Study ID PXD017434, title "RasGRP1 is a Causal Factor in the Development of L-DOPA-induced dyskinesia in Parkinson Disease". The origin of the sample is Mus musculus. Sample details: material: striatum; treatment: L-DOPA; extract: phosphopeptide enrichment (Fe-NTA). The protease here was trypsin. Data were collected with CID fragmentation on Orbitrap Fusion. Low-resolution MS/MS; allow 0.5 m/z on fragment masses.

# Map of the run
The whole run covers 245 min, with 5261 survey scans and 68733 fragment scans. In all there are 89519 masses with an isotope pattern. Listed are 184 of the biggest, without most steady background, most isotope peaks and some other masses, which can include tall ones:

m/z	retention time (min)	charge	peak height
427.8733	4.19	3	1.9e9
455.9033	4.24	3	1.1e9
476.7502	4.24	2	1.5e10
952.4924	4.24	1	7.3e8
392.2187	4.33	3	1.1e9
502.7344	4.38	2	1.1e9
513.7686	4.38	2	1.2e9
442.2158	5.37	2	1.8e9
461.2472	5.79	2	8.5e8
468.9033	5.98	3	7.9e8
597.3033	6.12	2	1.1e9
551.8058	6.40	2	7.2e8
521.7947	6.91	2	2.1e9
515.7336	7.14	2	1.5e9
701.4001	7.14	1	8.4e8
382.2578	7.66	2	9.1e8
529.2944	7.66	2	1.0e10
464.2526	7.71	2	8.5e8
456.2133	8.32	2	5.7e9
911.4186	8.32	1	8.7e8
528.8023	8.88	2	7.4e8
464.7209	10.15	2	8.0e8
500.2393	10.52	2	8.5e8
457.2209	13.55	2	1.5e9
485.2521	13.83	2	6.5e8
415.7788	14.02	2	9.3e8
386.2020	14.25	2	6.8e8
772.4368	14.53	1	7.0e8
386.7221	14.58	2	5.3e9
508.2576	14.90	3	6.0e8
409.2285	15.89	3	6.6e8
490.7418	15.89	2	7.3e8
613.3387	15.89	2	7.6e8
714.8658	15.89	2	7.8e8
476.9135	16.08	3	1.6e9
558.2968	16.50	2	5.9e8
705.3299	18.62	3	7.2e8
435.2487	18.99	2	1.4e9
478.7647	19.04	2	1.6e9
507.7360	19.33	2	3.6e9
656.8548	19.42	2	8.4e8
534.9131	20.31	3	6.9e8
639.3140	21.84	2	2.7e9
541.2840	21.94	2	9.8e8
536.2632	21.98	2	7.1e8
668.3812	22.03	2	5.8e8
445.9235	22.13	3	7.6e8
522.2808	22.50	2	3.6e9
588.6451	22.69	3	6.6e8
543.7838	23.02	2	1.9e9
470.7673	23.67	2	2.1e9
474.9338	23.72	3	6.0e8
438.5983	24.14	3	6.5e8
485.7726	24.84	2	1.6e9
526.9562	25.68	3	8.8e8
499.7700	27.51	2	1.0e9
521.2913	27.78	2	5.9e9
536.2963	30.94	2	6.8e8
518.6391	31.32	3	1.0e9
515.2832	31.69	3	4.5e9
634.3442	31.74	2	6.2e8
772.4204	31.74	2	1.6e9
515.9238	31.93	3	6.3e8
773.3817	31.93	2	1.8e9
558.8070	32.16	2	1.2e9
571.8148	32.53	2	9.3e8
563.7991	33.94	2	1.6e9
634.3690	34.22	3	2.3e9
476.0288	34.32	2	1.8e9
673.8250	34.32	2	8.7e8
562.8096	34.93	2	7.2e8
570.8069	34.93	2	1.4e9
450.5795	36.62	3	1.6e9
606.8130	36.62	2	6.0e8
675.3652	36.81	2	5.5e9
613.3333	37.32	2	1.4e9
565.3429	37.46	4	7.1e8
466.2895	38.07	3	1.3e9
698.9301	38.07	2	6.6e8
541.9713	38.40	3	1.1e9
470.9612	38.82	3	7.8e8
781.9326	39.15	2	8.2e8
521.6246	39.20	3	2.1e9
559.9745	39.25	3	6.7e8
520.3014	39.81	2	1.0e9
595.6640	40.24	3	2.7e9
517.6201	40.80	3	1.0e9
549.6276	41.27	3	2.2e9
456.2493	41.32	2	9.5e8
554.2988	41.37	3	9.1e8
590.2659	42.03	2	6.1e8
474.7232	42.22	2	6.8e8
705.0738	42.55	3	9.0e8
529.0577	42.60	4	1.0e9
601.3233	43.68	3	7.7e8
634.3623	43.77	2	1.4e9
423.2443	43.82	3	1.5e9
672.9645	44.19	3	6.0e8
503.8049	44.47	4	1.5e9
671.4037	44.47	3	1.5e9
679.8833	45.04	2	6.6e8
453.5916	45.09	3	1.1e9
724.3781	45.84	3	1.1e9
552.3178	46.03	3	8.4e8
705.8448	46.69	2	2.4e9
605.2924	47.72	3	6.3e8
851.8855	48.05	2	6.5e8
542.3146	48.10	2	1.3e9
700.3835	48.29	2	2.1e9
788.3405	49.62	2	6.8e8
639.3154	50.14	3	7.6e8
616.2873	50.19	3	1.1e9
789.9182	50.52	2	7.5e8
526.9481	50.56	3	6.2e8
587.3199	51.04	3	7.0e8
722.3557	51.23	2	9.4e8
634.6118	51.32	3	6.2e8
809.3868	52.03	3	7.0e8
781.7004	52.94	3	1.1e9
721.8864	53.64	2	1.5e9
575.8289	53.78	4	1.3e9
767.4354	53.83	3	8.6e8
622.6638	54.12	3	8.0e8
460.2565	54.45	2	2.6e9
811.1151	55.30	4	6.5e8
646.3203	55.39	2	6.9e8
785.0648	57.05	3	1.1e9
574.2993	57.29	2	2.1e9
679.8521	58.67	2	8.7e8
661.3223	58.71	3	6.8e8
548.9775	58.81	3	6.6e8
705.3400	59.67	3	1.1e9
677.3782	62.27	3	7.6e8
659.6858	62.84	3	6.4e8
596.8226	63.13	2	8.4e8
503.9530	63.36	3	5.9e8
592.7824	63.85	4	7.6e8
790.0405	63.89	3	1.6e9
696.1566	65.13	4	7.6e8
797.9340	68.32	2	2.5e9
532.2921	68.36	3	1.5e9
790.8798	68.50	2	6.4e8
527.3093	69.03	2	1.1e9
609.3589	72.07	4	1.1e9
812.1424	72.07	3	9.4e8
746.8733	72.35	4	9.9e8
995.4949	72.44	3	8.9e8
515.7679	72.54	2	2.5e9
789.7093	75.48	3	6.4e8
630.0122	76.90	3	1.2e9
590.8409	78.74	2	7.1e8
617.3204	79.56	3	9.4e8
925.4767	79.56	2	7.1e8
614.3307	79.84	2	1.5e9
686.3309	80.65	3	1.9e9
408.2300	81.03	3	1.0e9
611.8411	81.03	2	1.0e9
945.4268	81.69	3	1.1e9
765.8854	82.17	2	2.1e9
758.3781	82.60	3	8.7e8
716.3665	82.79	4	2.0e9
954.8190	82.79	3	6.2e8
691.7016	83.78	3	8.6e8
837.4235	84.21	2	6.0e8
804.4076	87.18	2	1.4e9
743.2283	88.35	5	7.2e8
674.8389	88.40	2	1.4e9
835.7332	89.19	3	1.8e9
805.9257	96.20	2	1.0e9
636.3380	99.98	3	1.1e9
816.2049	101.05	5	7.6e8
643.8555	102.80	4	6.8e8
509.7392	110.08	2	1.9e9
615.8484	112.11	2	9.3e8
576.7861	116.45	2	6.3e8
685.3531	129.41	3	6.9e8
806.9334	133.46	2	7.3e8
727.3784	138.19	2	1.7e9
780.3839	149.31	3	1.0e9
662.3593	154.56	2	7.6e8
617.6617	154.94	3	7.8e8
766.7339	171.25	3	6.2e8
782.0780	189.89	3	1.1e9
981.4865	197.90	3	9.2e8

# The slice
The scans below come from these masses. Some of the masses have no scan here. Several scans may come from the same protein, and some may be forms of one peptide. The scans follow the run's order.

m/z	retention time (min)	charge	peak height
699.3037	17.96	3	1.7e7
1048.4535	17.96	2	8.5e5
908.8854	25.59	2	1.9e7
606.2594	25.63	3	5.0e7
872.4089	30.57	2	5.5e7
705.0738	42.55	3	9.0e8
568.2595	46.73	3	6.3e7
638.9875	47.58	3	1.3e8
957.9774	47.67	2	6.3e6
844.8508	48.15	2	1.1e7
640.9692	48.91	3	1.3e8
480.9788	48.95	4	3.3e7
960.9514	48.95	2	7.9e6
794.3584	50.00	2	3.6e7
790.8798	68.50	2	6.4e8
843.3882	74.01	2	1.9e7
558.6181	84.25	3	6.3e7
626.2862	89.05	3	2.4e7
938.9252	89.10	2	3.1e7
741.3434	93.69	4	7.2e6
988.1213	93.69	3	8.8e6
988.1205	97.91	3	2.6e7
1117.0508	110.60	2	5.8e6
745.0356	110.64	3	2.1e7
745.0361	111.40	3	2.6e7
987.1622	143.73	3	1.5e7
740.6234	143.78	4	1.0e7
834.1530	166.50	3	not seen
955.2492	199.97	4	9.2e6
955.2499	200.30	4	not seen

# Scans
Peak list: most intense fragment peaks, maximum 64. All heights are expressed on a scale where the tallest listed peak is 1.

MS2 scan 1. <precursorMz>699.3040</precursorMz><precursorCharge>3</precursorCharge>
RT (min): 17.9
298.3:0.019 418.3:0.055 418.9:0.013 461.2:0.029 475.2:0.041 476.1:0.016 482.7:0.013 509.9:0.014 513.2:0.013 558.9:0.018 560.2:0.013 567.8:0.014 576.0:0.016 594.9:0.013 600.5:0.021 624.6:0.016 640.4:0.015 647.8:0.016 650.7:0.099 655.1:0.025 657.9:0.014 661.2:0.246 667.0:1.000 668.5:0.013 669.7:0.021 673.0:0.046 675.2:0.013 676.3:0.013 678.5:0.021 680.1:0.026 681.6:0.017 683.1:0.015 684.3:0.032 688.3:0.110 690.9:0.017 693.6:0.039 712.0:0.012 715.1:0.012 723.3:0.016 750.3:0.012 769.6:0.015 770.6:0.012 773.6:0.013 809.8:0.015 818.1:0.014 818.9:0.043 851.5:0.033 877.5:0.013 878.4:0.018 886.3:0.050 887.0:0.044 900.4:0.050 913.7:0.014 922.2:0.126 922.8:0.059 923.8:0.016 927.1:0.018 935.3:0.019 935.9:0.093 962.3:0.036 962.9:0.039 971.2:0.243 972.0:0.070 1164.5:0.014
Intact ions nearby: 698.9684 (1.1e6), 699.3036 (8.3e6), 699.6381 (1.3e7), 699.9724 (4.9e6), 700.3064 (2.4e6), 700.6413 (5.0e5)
Candidate: [TMT6plex]-NHRES[Phospho]NSNQC[Carbamidomethyl]VYAAH
Reliability: highly likely, 95%
From: Excitatory amino acid transporter 2 (Slc1a2, P43006)
Ion assignments:
667.0 precursor-H3PO4(3+)
971.2 b14(2+)
922.2 b14-H3PO4(2+)
418.3 b5-H3PO4(2+)
886.3 b13-H3PO4(2+)
475.2 b6-H3PO4(2+)
693.6 precursor-H2O(3+)
461.2 y4

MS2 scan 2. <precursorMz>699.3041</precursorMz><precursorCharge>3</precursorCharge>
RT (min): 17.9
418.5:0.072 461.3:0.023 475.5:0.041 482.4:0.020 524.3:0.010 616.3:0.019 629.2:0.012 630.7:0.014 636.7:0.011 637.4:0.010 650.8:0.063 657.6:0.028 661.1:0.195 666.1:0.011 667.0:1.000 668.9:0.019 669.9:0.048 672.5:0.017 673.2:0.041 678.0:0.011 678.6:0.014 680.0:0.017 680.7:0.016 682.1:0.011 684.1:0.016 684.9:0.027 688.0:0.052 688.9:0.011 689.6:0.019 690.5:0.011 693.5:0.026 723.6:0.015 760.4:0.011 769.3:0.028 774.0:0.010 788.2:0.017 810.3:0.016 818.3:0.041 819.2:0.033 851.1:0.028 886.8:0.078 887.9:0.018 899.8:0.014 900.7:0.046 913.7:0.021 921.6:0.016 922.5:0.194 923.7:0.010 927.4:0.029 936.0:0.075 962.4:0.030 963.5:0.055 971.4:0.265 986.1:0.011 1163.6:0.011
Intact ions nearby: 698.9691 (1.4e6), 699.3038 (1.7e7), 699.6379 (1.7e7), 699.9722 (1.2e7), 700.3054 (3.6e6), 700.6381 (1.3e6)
Candidate: [TMT6plex]-NHRES[Phospho]NSNQC[Carbamidomethyl]VYAAH
Reliability: almost certain, 98%
From: Excitatory amino acid transporter 2 (Slc1a2, P43006)
Ion assignments:
667.0 precursor-H3PO4(3+)
971.4 b14(2+)
886.8 b13-H3PO4(2+)
418.5 b5-H3PO4(2+)
818.3 b11(2+)
475.5 b6-H3PO4(2+)
962.4 y8
851.1 b12-H3PO4(2+)
693.5 precursor-H2O(3+)
461.3 y4

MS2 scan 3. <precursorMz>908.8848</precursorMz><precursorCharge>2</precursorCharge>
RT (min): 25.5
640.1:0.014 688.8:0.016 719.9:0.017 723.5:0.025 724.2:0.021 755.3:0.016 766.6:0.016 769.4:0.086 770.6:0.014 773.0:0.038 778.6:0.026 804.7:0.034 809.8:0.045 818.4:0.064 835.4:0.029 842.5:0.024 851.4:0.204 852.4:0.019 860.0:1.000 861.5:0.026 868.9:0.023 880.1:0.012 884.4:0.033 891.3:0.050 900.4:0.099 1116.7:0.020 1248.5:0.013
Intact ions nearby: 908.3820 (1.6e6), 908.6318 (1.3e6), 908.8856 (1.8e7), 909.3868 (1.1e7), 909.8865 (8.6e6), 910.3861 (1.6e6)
Candidate: [TMT6plex]-NHRES[Phospho]NSNQC[Carbamidomethyl]VY
Reliability: highly likely, 90%
Not ruled out: [TMT6plex]-NHRESNS[Phospho]NQC[Carbamidomethyl]VY [less likely, 10%]
Localization is not certain.
From: Excitatory amino acid transporter 2 (Slc1a2, P43006)
Ion assignments for the first candidate:
860.0 precursor-H3PO4(2+)
884.4 y7
835.4 b5-H3PO4
1116.7 b7-H2O
766.6 b4

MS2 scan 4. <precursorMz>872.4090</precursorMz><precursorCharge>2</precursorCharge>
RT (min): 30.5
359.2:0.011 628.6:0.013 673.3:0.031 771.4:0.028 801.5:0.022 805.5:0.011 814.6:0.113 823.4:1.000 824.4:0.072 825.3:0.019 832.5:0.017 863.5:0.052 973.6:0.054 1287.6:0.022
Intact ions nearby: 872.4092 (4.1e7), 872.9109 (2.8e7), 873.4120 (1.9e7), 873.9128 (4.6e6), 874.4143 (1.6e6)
Candidate: [TMT6plex]-RLETEDTSGS[Phospho]PSR
Reliability: more likely than not, 65%
Not ruled out: [TMT6plex]-RLETEDTS[Phospho]GSPSR [less likely, 15%]; [TMT6plex]-RLETEDT[Phospho]SGSPSR [less likely, 5%]
Localization is not certain.
From: Lamin-B2 (Lmnb2, P21619)
Ion assignments for the first candidate:
823.4 precursor-H3PO4(2+)
973.6 b6
863.5 precursor-H2O(2+)
673.3 y7-H3PO4
771.4 y7
1287.6 b10-H3PO4
359.2 y3

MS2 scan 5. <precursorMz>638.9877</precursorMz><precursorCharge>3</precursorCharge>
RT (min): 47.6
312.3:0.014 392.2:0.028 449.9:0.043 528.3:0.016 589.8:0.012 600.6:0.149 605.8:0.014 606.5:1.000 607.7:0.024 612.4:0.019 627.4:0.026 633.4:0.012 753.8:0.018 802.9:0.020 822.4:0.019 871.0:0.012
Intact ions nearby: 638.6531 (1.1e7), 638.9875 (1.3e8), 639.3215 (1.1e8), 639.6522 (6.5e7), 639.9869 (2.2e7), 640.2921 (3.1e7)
Candidate: [TMT6plex]-TQS[Phospho]IYDDK[TMT6plex]NHR
Reliability: more likely than not, 65%
Not ruled out: [TMT6plex]-T[Phospho]QSIYDDK[TMT6plex]NHR [less likely, 25%]; [TMT6plex]-TQSIY[Phospho]DDK[TMT6plex]NHR [less likely, 5%]
Localization is not certain.
From: Excitatory amino acid transporter 2 (Slc1a2, P43006)
Ion assignments for the first candidate:
606.5 precursor-H3PO4(3+)
449.9 y5(2+)
392.2 y4(2+)
802.9 b9(2+)
528.3 b3-H3PO4

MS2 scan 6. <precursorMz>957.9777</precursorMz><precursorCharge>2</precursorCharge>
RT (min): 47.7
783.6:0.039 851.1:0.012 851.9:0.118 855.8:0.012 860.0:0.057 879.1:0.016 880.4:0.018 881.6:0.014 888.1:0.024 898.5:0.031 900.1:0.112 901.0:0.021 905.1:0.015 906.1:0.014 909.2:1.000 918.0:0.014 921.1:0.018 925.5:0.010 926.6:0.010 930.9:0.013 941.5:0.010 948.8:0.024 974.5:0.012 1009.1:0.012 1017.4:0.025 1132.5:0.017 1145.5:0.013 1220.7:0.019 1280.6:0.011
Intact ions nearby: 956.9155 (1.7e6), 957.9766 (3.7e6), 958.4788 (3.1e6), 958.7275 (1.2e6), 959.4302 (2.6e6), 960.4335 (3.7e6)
Candidate: [TMT6plex]-TQSIY[Phospho]DDK[TMT6plex]NHR
Reliability: less likely, 25%
Not ruled out: [TMT6plex]-TQS[Phospho]IYDDK[TMT6plex]NHR [less likely, 20%]; [TMT6plex]-T[Phospho]QSIYDDK[TMT6plex]NHR [less likely, 10%]
Localization is not certain.
From: Excitatory amino acid transporter 2 (Slc1a2, P43006), if the peptide is right
Ion assignments for the first candidate:
783.6 y4
898.5 y5
1017.4 b6

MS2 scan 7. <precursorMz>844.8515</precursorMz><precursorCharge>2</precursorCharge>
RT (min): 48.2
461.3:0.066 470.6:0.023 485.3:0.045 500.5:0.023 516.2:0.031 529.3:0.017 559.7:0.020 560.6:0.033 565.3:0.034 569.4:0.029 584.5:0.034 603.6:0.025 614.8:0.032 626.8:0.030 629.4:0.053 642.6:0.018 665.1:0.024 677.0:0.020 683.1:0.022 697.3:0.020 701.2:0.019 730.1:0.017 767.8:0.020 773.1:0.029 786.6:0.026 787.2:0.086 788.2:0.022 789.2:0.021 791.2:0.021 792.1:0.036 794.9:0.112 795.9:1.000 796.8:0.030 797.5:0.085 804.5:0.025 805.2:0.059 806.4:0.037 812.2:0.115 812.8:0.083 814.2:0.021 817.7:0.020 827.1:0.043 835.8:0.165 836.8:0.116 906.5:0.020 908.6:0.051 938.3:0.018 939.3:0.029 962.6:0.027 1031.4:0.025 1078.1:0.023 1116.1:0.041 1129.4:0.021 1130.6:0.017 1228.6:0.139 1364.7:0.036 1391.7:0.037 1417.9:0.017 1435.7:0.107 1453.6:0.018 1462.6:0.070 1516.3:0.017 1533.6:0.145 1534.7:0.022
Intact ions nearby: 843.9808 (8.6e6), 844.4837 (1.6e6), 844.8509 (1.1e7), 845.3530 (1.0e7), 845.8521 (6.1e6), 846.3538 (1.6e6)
Candidate: [TMT6plex]-ES[Phospho]NSNQC[Carbamidomethyl]VYAAH
Reliability: more likely than not, 70%
Not ruled out: [TMT6plex]-ESNS[Phospho]NQC[Carbamidomethyl]VYAAH [less likely, 30%]
Localization is not certain.
From: Excitatory amino acid transporter 2 (Slc1a2, P43006)
Ion assignments for the first candidate:
795.9 precursor-H3PO4(2+)
835.8 precursor-H2O(2+)
1533.6 b11
1228.6 b8
1435.7 b11-H3PO4
1462.6 b10
461.3 y4
629.4 b4-H3PO4
1391.7 b9
1364.7 b10-H3PO4
962.6 y8
1534.7 b11 13C
1129.4 b7
1130.6 b8-H3PO4

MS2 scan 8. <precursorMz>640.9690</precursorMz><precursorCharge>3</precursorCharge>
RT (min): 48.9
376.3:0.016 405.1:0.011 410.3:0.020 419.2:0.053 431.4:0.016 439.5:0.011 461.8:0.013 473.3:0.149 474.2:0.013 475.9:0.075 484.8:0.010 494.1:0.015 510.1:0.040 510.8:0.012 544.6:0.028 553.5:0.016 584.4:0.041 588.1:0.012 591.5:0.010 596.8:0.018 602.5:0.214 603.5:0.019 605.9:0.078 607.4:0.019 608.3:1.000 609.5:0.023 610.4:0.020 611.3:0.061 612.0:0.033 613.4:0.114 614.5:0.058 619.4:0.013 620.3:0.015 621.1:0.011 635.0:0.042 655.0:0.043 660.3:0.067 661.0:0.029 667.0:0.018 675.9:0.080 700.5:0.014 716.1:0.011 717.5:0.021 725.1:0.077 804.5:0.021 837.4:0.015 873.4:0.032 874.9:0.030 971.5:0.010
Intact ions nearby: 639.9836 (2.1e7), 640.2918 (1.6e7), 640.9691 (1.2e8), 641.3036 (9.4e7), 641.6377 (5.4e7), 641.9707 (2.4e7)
Candidate: [TMT6plex]-MHDSHLS[Phospho]SDEPK[TMT6plex]
Reliability: highly likely, 90%
Not ruled out: [TMT6plex]-MHDSHLSS[Phospho]DEPK[TMT6plex] [less likely, 5%]
Localization is not certain.
From: Excitatory amino acid transporter 2 (Slc1a2, P43006)
Ion assignments for the first candidate:
608.3 precursor-H3PO4(3+)
602.5 y3
473.3 y2
613.4 b3
675.9 b10-H3PO4(2+)
605.9 y9-H3PO4(2+)
475.9 b6(2+)
660.3 b9(2+)
614.5 b3 13C
419.2 b5(2+)
655.0 y9(2+)
584.4 y3-H2O
717.5 y4
804.5 y5
603.5 y3 13C
474.2 y2 13C

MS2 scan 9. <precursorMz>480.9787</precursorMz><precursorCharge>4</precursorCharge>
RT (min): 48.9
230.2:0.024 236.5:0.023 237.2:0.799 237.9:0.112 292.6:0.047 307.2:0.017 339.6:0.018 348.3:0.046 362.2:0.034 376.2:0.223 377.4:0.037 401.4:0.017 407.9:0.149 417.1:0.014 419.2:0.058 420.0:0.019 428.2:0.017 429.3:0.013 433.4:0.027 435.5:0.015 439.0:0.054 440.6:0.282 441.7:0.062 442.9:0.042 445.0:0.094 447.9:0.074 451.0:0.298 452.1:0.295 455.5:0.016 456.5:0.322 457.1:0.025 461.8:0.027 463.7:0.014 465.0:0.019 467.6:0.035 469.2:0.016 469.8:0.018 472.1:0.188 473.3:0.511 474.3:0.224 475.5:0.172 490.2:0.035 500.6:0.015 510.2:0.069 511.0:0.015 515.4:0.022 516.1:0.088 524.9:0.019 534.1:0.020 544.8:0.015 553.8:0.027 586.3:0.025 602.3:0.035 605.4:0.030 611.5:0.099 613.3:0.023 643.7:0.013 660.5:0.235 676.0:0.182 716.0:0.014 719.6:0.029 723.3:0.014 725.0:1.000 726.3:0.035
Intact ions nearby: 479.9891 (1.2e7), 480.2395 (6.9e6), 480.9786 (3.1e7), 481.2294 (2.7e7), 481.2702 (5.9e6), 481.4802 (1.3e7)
The same neutral mass as scan 8, at another charge and at about the same time. Shared peaks include scan 8's b3, b9(2+) and y2.
Candidate: [TMT6plex]-MHDSHLS[Phospho]SDEPK[TMT6plex]
Reliability: more likely than not, 65%
Not ruled out: [TMT6plex]-MHDSHLSS[Phospho]DEPK[TMT6plex] [less likely, 25%]; [TMT6plex]-MHDS[Phospho]HLSSDEPK[TMT6plex] [less likely, 10%]
Localization is not certain.
From: Excitatory amino acid transporter 2 (Slc1a2, P43006)
Ion assignments for the first candidate:
725.0 b10(2+)
237.2 y2(2+)
473.3 y2
456.5 precursor-H3PO4(4+)
440.6 b9(3+)
660.5 b9(2+)
474.3 y2 13C
376.2 y1
676.0 b10-H3PO4(2+)
407.9 y8(3+) or b9-H3PO4(3+)
611.5 y8(2+) or b9-H3PO4(2+)
516.1 b11(3+)
377.4 y1 13C
553.8 b8-H3PO4(2+)
613.3 b3

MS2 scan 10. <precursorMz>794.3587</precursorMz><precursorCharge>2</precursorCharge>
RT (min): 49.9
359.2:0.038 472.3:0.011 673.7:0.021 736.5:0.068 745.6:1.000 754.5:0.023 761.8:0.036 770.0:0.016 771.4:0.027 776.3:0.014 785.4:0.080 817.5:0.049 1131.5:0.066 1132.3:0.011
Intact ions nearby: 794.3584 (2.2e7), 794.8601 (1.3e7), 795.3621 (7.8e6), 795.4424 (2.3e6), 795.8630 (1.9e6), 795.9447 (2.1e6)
Candidate: [TMT6plex]-LETEDTSGS[Phospho]PSR
Reliability: more likely than not, 65%
Not ruled out: [TMT6plex]-LETEDTS[Phospho]GSPSR [less likely, 15%]; [TMT6plex]-LETEDT[Phospho]SGSPSR [less likely, 5%]
Localization is not certain.
From: Lamin-B2 (Lmnb2, P21619)
Ion assignments for the first candidate:
745.6 precursor-H3PO4(2+)
785.4 precursor-H2O(2+)
1131.5 b9-H3PO4
817.5 b5
359.2 y3
771.4 y7
754.5 y7-NH3
1132.3 b9-H3PO4 13C
472.3 b2

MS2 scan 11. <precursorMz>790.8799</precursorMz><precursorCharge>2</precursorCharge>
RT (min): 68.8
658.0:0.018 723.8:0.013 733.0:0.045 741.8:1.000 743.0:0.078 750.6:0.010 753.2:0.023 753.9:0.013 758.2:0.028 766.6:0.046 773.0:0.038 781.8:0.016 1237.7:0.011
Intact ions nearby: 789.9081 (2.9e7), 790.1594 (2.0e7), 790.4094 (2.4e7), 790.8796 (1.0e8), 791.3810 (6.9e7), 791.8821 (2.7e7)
Candidate: [TMT6plex]-SSAS[Phospho]FSTTAVSAR
Reliability: less likely, 10%
Not ruled out: [TMT6plex]-SSASFSTTAVS[Phospho]AR [less likely, 10%]; [TMT6plex]-SS[Phospho]ASFSTTAVSAR [less likely, 10%]; [TMT6plex]-S[Phospho]SASFSTTAVSAR [less likely, 10%]
Localization is not certain.
From: Syntaxin-binding protein 1 (Stxbp1, O08599), if the peptide is right
Ion assignments for the first candidate:
741.8 precursor-H3PO4(2+)
1237.7 b11-H3PO4

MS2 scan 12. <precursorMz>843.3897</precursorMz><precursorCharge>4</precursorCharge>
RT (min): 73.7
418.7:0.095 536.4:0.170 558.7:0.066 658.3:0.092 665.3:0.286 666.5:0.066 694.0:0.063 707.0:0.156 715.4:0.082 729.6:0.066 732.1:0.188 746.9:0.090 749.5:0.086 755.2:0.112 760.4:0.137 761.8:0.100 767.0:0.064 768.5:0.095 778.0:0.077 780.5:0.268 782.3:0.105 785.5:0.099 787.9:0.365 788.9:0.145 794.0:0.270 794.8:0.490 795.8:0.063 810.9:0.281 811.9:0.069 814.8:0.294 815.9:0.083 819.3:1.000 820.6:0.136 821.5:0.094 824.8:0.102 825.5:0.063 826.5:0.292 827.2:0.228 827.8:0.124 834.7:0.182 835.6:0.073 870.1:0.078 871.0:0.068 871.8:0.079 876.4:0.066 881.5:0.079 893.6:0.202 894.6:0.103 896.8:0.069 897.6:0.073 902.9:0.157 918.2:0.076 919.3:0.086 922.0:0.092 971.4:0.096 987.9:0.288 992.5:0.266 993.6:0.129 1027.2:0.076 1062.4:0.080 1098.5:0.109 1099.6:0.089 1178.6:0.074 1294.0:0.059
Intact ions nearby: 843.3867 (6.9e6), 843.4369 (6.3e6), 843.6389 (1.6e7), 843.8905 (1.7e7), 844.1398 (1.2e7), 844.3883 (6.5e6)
Candidate: [TMT6plex]-N[Deamidated]HRESNSNQC[Carbamidomethyl]VY[Phospho]AAHNSVVIDEC[Carbamidomethyl]K[TMT6plex]
Reliability: less likely, 15%
Not ruled out: [TMT6plex]-NHRESN[Deamidated]SNQC[Carbamidomethyl]VY[Phospho]AAHNSVVIDEC[Carbamidomethyl]K[TMT6plex] [less likely, 15%]; [TMT6plex]-NHRESNSN[Deamidated]QC[Carbamidomethyl]VY[Phospho]AAHNSVVIDEC[Carbamidomethyl]K[TMT6plex] [less likely, 15%]; [TMT6plex]-NHRES[Phospho]NSNQC[Carbamidomethyl]VYAAHNSVVIDEC[Carbamidomethyl]K[TMT6plex] via the M+1 peak [less likely, 5%]
From: Excitatory amino acid transporter 2 (Slc1a2, P43006), if the peptide is right
Ion assignments for the first candidate:
787.9 b18-H2O(3+)
665.3 y3
794.0 b18(3+)
780.5 y4
992.5 y6
893.6 y5
536.4 y2
993.6 y6 13C
894.6 y5 13C
971.4 b14(2+)
749.5 b4-H2O
1178.6 y8
729.6 b10(2+)
666.5 y3 13C

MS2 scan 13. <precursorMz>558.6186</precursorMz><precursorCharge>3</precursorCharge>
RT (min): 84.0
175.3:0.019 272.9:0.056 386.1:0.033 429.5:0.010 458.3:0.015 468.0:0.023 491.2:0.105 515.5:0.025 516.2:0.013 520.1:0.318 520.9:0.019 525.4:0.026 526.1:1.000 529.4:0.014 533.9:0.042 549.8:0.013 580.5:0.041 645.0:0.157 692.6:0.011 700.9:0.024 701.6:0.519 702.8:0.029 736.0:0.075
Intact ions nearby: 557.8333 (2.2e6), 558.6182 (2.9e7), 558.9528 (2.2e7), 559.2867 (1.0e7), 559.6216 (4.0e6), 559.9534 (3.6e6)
Candidate: [TMT6plex]-LNK[TMT6plex]TDEEISS[Phospho]
Reliability: about even, 50%
Not ruled out: [TMT6plex]-LNK[TMT6plex]TDEEIS[Phospho]S [about even, 40%]
Localization is not certain.
From: Syntaxin-binding protein 1 (Stxbp1, O08599)
Ion assignments for the first candidate:
526.1 precursor-H3PO4(3+)
701.6 b8(2+)
645.0 b7(2+)
736.0 b9-H2O(2+)
272.9 y2
580.5 b6(2+)
386.1 y3

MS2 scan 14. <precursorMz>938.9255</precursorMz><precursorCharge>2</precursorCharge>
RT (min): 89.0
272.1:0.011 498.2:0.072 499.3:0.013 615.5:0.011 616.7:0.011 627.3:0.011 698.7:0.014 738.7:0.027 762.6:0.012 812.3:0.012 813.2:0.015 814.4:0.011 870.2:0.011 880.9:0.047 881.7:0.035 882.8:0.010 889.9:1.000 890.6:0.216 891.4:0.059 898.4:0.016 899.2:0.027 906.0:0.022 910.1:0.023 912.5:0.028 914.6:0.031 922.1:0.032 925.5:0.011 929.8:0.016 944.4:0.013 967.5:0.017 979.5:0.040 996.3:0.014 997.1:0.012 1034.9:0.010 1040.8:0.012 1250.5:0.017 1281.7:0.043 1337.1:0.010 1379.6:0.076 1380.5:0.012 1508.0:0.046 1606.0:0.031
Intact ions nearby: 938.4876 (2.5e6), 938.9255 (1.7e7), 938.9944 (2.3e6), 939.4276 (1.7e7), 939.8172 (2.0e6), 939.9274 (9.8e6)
Candidate: [Acetyl]-AATDLERVS[Phospho]NAEPEPR
Reliability: highly likely, 95%
From: Septin 8 (Septin8, B1AQZ0)
Ion assignments:
889.9 precursor-H3PO4(2+)
1379.6 b12
498.2 y4
1281.7 b12-H3PO4
979.5 y8
1250.5 b11
967.5 b9-H3PO4
499.3 y4 13C
1380.5 b12 13C
627.3 y5

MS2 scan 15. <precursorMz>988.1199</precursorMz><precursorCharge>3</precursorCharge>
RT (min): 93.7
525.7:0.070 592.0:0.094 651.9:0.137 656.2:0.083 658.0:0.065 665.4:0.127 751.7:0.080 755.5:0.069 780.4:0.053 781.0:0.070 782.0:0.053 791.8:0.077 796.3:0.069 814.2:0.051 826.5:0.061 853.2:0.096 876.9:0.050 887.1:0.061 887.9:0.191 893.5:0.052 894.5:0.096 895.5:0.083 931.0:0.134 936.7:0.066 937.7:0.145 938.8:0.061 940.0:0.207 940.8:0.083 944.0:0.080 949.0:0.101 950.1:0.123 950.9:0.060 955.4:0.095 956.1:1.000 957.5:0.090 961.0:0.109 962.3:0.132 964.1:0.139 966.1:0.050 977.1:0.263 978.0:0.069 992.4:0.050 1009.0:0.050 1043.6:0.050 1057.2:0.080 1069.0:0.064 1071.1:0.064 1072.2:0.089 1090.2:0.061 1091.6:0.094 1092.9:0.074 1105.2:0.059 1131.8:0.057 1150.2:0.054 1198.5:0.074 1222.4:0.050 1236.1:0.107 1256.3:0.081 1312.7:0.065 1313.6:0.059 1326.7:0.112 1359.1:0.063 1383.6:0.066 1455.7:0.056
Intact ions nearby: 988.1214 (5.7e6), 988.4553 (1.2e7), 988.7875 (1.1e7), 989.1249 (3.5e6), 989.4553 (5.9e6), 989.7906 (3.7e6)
Candidate: [TMT6plex]-ESNSNQC[Carbamidomethyl]VYAAHNS[Phospho]VVIDEC[Carbamidomethyl]K[TMT6plex]
Reliability: almost certain, 98%
From: Excitatory amino acid transporter 2 (Slc1a2, P43006)
Ion assignments:
977.1 b15-H2O(2+)
887.9 b14-H3PO4(2+)
665.4 y3
853.2 b13(2+)
1091.6 y7
957.5 y14(2+)
755.5 y10(2+)
826.5 y12(2+)
780.4 y4
893.5 y5
992.4 y6

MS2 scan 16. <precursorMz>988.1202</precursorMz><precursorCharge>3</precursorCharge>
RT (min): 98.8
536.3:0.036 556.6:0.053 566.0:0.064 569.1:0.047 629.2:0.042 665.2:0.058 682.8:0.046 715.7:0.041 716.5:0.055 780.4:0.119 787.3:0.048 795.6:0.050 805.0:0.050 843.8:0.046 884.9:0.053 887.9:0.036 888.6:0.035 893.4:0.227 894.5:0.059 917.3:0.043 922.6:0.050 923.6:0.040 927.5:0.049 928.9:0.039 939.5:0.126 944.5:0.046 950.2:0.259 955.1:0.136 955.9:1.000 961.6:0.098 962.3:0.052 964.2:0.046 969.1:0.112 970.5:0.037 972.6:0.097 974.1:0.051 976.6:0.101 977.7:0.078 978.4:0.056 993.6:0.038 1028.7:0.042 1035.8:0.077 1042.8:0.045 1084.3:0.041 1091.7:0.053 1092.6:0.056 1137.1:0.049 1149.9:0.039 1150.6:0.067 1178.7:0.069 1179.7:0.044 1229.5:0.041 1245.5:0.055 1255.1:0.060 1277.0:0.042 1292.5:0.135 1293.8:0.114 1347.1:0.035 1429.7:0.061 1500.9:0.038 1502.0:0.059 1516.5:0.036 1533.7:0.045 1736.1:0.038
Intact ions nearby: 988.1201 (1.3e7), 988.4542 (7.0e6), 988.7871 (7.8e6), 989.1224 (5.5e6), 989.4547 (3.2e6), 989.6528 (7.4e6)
The same precursor as scan 15, but 5 min later. A modification may sit on another residue here, which would move the fragments between the two sites. Recurring here: scan 15's y4, y5 and y7.
Candidate: [TMT6plex]-ESNS[Phospho]NQC[Carbamidomethyl]VYAAHNSVVIDEC[Carbamidomethyl]K[TMT6plex]
Reliability: about even, 55%
Not ruled out: [TMT6plex]-ES[Phospho]NSNQC[Carbamidomethyl]VYAAHNSVVIDEC[Carbamidomethyl]K[TMT6plex] [about even, 45%]
Localization is not certain.
From: Excitatory amino acid transporter 2 (Slc1a2, P43006)
Ion assignments for the first candidate:
955.9 precursor-H3PO4(3+)
893.4 y5
1292.5 y9
780.4 y4
969.1 b6
1178.7 y8
1429.7 y10
894.5 y5 13C
1091.7 y7
843.8 b13-H3PO4(2+)
682.8 b10-H3PO4(2+)
1533.7 b11
1042.8 b17-H3PO4(2+)
1179.7 y8 13C
629.2 b4-H3PO4
1500.9 y11
536.3 y2

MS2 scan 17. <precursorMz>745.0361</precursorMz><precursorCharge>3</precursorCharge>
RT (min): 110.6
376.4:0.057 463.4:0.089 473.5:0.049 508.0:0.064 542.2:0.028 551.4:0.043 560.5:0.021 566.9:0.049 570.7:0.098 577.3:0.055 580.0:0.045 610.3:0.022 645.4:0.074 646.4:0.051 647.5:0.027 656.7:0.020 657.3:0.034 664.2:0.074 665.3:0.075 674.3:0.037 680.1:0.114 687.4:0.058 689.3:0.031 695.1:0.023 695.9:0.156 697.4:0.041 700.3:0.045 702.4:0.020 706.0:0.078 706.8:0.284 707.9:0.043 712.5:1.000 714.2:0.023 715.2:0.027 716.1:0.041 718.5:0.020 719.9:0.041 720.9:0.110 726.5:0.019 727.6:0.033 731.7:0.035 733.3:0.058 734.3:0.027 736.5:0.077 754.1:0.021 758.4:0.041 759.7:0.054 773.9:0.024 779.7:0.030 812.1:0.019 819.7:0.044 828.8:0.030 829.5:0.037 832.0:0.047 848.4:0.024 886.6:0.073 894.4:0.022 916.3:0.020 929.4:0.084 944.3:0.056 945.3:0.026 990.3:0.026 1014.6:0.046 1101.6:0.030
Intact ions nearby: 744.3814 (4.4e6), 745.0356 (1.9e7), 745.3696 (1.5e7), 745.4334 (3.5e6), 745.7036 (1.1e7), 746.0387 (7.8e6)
Candidate: [TMT6plex]-SDIAAAQQSGMS[Phospho]LSNSK[TMT6plex]
Reliability: highly likely, 90%
From: Septin 8 (Septin8, B1AQZ0)
Ion assignments:
712.5 precursor-H3PO4(3+)
680.1 b12-H3PO4(2+)
570.7 b10-H2O(2+)
463.4 y2
929.4 b16(2+)
664.2 y4
886.6 b7
687.4 b5
944.3 y6
577.3 y3
1014.6 b8
758.4 b6
674.3 y10(2+)
1101.6 b9
945.3 y6 13C
773.9 y12(2+)
610.3 y9(2+)

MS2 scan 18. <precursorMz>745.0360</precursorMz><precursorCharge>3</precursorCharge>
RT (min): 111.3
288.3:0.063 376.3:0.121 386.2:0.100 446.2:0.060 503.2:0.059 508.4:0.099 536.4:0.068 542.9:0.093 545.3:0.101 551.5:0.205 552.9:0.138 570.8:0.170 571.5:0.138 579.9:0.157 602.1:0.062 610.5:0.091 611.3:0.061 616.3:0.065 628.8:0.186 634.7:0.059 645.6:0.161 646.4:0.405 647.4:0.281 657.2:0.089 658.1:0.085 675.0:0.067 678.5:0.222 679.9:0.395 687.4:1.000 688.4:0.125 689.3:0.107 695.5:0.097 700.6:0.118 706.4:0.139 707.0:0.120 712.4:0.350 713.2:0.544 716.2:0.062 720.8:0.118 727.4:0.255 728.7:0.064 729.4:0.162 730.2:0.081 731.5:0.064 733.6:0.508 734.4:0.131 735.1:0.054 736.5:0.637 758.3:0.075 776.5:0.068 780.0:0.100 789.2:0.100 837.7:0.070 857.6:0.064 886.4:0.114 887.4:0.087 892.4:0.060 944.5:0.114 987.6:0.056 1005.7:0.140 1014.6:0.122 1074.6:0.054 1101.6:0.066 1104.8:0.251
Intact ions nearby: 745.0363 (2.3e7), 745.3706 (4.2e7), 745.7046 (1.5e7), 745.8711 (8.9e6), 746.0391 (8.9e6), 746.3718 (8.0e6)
Same precursor as scan 17. A modification may sit on another residue here, which would move the fragments between the two sites. The peaks in common include that scan's b5, b6, b7, b8, b9, y6 and y9(2+).
Candidate: [TMT6plex]-SDIAAAQQSGMSLSNS[Phospho]K[TMT6plex]
Reliability: more likely than not, 70%
Not ruled out: [TMT6plex]-SDIAAAQQSGMS[Phospho]LSNSK[TMT6plex] [less likely, 15%]; [TMT6plex]-SDIAAAQQSGMSLS[Phospho]NSK[TMT6plex] [less likely, 15%]
Localization is not certain.
From: Septin 8 (Septin8, B1AQZ0)
Ion assignments for the first candidate:
687.4 b5
736.5 b13-H2O(2+)
646.4 y4-H3PO4
679.9 b12-H2O(2+)
712.4 precursor-H3PO4(3+)
727.4 y4-NH3
551.5 b9(2+)
570.8 b10-H2O(2+)
645.6 b11(2+)
579.9 b10(2+)
688.4 b5 13C
1014.6 b8
376.3 y1
944.5 y6
886.4 b7
545.3 b3
789.2 b14(2+)
780.0 b14-H2O(2+)
610.5 y9(2+)
657.2 y3
758.3 b6
1101.6 b9
616.3 b4
857.6 y5
892.4 y15-H2O(2+)

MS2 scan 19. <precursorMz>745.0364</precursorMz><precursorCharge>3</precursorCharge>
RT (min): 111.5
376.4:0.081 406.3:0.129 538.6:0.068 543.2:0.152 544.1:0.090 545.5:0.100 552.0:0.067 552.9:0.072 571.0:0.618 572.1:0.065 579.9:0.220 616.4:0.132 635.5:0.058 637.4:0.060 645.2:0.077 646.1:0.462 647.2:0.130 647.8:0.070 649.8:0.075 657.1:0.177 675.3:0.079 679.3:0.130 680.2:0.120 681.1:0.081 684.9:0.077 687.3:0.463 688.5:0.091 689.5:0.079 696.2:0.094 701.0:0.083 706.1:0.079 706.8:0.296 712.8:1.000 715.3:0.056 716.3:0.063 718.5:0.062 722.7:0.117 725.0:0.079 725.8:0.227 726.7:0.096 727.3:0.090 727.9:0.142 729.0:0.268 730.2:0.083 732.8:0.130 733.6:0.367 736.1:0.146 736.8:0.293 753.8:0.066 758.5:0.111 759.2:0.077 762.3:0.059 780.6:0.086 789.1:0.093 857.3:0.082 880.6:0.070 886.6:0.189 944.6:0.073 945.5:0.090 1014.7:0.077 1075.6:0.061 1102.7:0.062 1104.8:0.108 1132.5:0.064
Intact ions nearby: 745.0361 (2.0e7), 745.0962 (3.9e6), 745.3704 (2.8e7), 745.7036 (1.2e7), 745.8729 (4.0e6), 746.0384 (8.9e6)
Same precursor as scan 17. A modification may sit on another residue here, which would move the fragments between the two sites. Recurring here: scan 17's b5, b6, b7, b8 and y6.
Candidate: [TMT6plex]-SDIAAAQQSGMSLSNS[Phospho]K[TMT6plex]
Reliability: almost certain, 98%
From: Septin 8 (Septin8, B1AQZ0)
Ion assignments:
712.8 precursor-H3PO4(3+)
571.0 b10-H2O(2+)
687.3 b5
579.9 b10(2+)
886.6 b7
657.1 y3
543.2 y2
616.4 b4
758.5 b6
545.5 b3
789.1 b14(2+)
688.5 b5 13C
727.3 y4-NH3
857.3 y5
376.4 y1
725.0 y12-H3PO4(2+)
1014.7 b8
944.6 y6
880.6 b16-H3PO4(2+)
1132.5 y8
1075.6 y7

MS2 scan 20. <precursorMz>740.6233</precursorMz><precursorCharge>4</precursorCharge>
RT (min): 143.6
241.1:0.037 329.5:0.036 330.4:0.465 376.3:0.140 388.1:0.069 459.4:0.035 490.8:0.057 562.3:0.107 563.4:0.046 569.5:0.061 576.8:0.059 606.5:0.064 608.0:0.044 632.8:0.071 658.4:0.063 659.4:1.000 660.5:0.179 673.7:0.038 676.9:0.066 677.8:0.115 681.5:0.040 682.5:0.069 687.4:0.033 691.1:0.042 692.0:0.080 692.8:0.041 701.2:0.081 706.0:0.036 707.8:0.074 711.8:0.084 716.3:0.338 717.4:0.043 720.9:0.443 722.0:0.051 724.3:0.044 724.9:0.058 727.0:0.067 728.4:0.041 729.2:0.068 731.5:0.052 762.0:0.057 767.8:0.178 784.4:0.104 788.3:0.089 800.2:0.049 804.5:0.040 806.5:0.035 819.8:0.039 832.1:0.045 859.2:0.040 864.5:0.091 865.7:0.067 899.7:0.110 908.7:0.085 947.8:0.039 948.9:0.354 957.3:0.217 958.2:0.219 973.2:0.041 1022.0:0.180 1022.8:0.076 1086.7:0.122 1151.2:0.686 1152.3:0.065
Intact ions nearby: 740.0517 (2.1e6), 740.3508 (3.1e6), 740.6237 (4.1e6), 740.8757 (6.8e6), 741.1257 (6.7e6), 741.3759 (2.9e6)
Candidate: [TMT6plex]-VTLAAN[Deamidated]GK[TMT6plex]S[Phospho]ADC[Carbamidomethyl]SVEEEPWK[TMT6plex]
Reliability: highly likely, 90%
From: Excitatory amino acid transporter 2 (Slc1a2, P43006)
Ion assignments:
659.4 y3
1151.2 b17(2+)
330.4 y3(2+)
720.9 y14(3+)
948.9 b14-H2O(2+) or b14-NH3(2+)
716.3 precursor-H3PO4(4+)
957.3 b14(2+)
1022.0 b15(2+)
660.5 y3 13C
376.3 y1
1086.7 b16(2+)
677.8 b10-H3PO4(2+)
562.3 y2
784.4 b11(2+)
864.5 b12(2+) or y12-H2O(2+)
788.3 y4
908.7 b14-H3PO4(2+)
727.0 b10(2+)
563.4 y2 13C
973.2 b15-H3PO4(2+)
859.2 b13-H3PO4(2+)

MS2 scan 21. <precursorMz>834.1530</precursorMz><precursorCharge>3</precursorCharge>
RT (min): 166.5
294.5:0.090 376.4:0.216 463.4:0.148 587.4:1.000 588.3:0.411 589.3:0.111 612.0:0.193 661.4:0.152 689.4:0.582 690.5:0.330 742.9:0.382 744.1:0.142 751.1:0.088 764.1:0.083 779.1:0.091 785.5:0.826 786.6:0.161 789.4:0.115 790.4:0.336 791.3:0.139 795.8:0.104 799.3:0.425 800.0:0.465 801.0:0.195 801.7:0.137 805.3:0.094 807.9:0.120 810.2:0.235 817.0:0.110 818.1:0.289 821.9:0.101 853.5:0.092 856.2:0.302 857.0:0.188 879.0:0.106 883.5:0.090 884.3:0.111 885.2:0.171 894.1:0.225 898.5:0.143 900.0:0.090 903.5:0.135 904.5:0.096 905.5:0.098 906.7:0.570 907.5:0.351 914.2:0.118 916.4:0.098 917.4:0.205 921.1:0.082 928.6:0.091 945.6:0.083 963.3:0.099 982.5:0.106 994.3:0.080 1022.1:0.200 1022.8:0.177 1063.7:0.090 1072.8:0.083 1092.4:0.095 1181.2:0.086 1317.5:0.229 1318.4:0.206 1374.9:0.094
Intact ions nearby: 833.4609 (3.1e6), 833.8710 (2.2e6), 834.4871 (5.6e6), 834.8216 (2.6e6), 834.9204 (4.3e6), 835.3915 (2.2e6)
Candidate: [TMT6plex]-REPLPSLEAVYLITPSEK[TMT6plex]
Reliability: highly likely, 90%
From: Syntaxin-binding protein 1 (Stxbp1, O08599)
Ion assignments:
689.4 y4
906.7 b14(2+)
799.3 b12(2+)
742.9 b11(2+)
790.4 y5
690.5 y4 13C
856.2 b13(2+)
376.4 y1
612.0 b9(2+)
1022.8 b7
661.4 b10(2+)
791.3 y5 13C
903.5 y6
904.5 y6 13C

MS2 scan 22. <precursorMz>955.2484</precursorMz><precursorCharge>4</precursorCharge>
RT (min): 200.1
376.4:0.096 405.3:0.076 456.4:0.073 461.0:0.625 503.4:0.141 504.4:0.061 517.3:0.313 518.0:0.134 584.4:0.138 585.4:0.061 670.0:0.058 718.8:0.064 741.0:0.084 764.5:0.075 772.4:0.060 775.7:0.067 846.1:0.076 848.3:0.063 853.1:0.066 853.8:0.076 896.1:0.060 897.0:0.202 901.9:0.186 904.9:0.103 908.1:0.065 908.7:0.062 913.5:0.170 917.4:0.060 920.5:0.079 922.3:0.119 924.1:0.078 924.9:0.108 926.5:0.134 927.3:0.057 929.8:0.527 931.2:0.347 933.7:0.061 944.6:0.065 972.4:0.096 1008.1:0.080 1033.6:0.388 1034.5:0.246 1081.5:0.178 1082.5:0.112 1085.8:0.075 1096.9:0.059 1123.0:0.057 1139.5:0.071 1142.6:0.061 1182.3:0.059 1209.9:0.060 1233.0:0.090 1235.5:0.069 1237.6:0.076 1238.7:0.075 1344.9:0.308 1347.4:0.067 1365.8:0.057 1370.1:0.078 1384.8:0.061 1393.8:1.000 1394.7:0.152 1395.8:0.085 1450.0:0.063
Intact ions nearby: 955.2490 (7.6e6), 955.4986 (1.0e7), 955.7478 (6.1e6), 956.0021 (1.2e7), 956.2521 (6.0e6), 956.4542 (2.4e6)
Candidate: [TMT6plex]-LIQHAQIPPEDSEIITNMAHLGVPIVTDS[Phospho]TLR
Reliability: about even, 50%
Not ruled out: [TMT6plex]-LIQHAQIPPEDSEIITNMAHLGVPIVTDST[Phospho]LR [less likely, 20%]; [TMT6plex]-LIQHAQIPPEDSEIITNMAHLGVPIVT[Phospho]DSTLR [less likely, 20%]
Localization is not certain.
From: Syntaxin-binding protein 1 (Stxbp1, O08599)
Ion assignments for the first candidate:
461.0 b6(2+)
1033.6 b7
931.2 precursor-H3PO4(4+)
517.3 b7(2+)
1344.9 y24(2+)
1034.5 b7 13C
897.0 y24(3+)
1081.5 y9
913.5 b23(3+)
584.4 b3
1008.1 b16(2+)
920.5 b6
1237.6 y11
456.4 b2
1139.5 y11-H3PO4
1450.0 y26(2+)
585.4 b3 13C
772.4 y6

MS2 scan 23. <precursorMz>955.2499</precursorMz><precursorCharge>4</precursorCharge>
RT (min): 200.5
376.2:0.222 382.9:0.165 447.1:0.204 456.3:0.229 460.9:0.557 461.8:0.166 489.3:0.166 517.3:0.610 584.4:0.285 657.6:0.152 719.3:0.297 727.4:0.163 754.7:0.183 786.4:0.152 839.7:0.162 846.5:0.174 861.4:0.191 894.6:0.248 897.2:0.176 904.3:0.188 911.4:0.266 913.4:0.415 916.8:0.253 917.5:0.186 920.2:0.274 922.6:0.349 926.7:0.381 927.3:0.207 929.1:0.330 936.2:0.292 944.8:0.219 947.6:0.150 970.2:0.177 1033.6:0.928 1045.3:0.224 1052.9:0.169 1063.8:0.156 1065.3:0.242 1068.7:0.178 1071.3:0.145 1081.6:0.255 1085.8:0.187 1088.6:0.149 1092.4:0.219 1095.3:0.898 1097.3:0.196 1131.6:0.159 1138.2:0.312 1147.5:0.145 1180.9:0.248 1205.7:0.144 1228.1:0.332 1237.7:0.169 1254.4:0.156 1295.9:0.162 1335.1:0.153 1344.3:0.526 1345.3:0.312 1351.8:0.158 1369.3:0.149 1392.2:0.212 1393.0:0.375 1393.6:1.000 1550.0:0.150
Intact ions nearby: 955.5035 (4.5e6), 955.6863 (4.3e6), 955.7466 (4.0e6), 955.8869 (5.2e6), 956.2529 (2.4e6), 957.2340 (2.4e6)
Candidate: [TMT6plex]-LIQHAQIPPEDSEIITNMAHLGVPIVTDS[Phospho]TLR
Reliability: about even, 45%
Not ruled out: [TMT6plex]-LIQHAQIPPEDSEIITNMAHLGVPIVT[Phospho]DSTLR [less likely, 20%]; [TMT6plex]-LIQHAQIPPEDSEIITNMAHLGVPIVTDST[Phospho]LR [less likely, 20%]
Localization is not certain.
From: Syntaxin-binding protein 1 (Stxbp1, O08599)
Ion assignments for the first candidate:
1393.6 y25(2+)
1033.6 b7
517.3 b7(2+)
460.9 b6(2+)
1344.3 y25-H3PO4(2+) or y24(2+)
913.4 b23(3+)
929.1 y25(3+)
584.4 b3
1081.6 y9 or y20-H3PO4(2+)
1065.3 b17(2+)
456.3 b2
861.4 b21(3+)
1237.7 y11
1295.9 y24-H3PO4(2+) or y23(2+)
1369.3 b23(2+)

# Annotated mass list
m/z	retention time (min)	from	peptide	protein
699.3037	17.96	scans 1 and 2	[TMT6plex]-NHRES[Phospho]NSNQC[Carbamidomethyl]VYAAH	Slc1a2
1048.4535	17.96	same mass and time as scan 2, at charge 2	[TMT6plex]-NHRES[Phospho]NSNQC[Carbamidomethyl]VYAAH	Slc1a2
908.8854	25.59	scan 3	[TMT6plex]-NHRES[Phospho]NSNQC[Carbamidomethyl]VY (site uncertain)	Slc1a2
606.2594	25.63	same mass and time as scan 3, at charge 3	[TMT6plex]-NHRES[Phospho]NSNQC[Carbamidomethyl]VY (site uncertain)	Slc1a2
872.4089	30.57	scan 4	[TMT6plex]-RLETEDTSGS[Phospho]PSR (site uncertain)	Lmnb2
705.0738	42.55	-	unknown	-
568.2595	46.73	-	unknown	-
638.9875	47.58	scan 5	[TMT6plex]-TQS[Phospho]IYDDK[TMT6plex]NHR (site uncertain)	Slc1a2
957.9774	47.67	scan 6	[TMT6plex]-TQSIY[Phospho]DDK[TMT6plex]NHR (only a guess)	Slc1a2, if the peptide is right
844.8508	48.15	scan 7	[TMT6plex]-ES[Phospho]NSNQC[Carbamidomethyl]VYAAH (site uncertain)	Slc1a2
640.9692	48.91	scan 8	[TMT6plex]-MHDSHLS[Phospho]SDEPK[TMT6plex] (site uncertain)	Slc1a2
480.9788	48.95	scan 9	[TMT6plex]-MHDSHLS[Phospho]SDEPK[TMT6plex] (site uncertain)	Slc1a2
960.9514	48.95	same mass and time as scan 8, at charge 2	[TMT6plex]-MHDSHLS[Phospho]SDEPK[TMT6plex] (site uncertain)	Slc1a2
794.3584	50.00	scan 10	[TMT6plex]-LETEDTSGS[Phospho]PSR (site uncertain)	Lmnb2
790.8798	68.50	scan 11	[TMT6plex]-SSAS[Phospho]FSTTAVSAR (only a guess)	Stxbp1, if the peptide is right
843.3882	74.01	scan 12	[TMT6plex]-N[Deamidated]HRESNSNQC[Carbamidomethyl]VY[Phospho]AAHNSVVIDEC[Carbamidomethyl]K[TMT6plex] (only a guess)	Slc1a2, if the peptide is right
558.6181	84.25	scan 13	[TMT6plex]-LNK[TMT6plex]TDEEISS[Phospho] (site uncertain)	Stxbp1
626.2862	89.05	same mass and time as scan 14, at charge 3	[Acetyl]-AATDLERVS[Phospho]NAEPEPR	Septin8
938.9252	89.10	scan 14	[Acetyl]-AATDLERVS[Phospho]NAEPEPR	Septin8
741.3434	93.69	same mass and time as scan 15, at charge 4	[TMT6plex]-ESNSNQC[Carbamidomethyl]VYAAHNS[Phospho]VVIDEC[Carbamidomethyl]K[TMT6plex]	Slc1a2
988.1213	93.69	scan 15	[TMT6plex]-ESNSNQC[Carbamidomethyl]VYAAHNS[Phospho]VVIDEC[Carbamidomethyl]K[TMT6plex]	Slc1a2
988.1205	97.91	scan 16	[TMT6plex]-ESNS[Phospho]NQC[Carbamidomethyl]VYAAHNSVVIDEC[Carbamidomethyl]K[TMT6plex] (site uncertain)	Slc1a2
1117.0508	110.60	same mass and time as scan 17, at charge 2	[TMT6plex]-SDIAAAQQSGMS[Phospho]LSNSK[TMT6plex]	Septin8
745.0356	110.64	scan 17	[TMT6plex]-SDIAAAQQSGMS[Phospho]LSNSK[TMT6plex]	Septin8
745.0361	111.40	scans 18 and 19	[TMT6plex]-SDIAAAQQSGMSLSNS[Phospho]K[TMT6plex]	Septin8
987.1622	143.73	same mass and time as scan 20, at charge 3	[TMT6plex]-VTLAAN[Deamidated]GK[TMT6plex]S[Phospho]ADC[Carbamidomethyl]SVEEEPWK[TMT6plex]	Slc1a2
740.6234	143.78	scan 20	[TMT6plex]-VTLAAN[Deamidated]GK[TMT6plex]S[Phospho]ADC[Carbamidomethyl]SVEEEPWK[TMT6plex]	Slc1a2
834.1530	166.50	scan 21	[TMT6plex]-REPLPSLEAVYLITPSEK[TMT6plex]	Stxbp1
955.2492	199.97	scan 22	[TMT6plex]-LIQHAQIPPEDSEIITNMAHLGVPIVTDS[Phospho]TLR (site uncertain)	Stxbp1
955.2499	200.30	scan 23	[TMT6plex]-LIQHAQIPPEDSEIITNMAHLGVPIVTDS[Phospho]TLR (site uncertain)	Stxbp1

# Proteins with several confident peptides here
- Scans 1, 2, 3, 5, 7, 8, 9, 15, 16 and 20: 7 peptides of Excitatory amino acid transporter 2 (Slc1a2, P43006). These scans cover residues 18-29 and 518-569 of its 572 residues. Scans 6 and 12 may belong here too.
- Scans 4 and 10: 2 peptides of Lamin-B2 (Lmnb2, P21619). These scans cover residues 418-430 of its 596 residues.
- Scans 13, 21, 22 and 23: 3 peptides of Syntaxin-binding protein 1 (Stxbp1, O08599). These scans cover residues 65-82, 426-457 and 585-594 of its 594 residues. Scan 11 may belong here too.
- Scans 14, 17, 18 and 19: 2 peptides of Septin 8 (Septin8, B1AQZ0). These scans cover residues 2-17 and 431-447 of its 484 residues.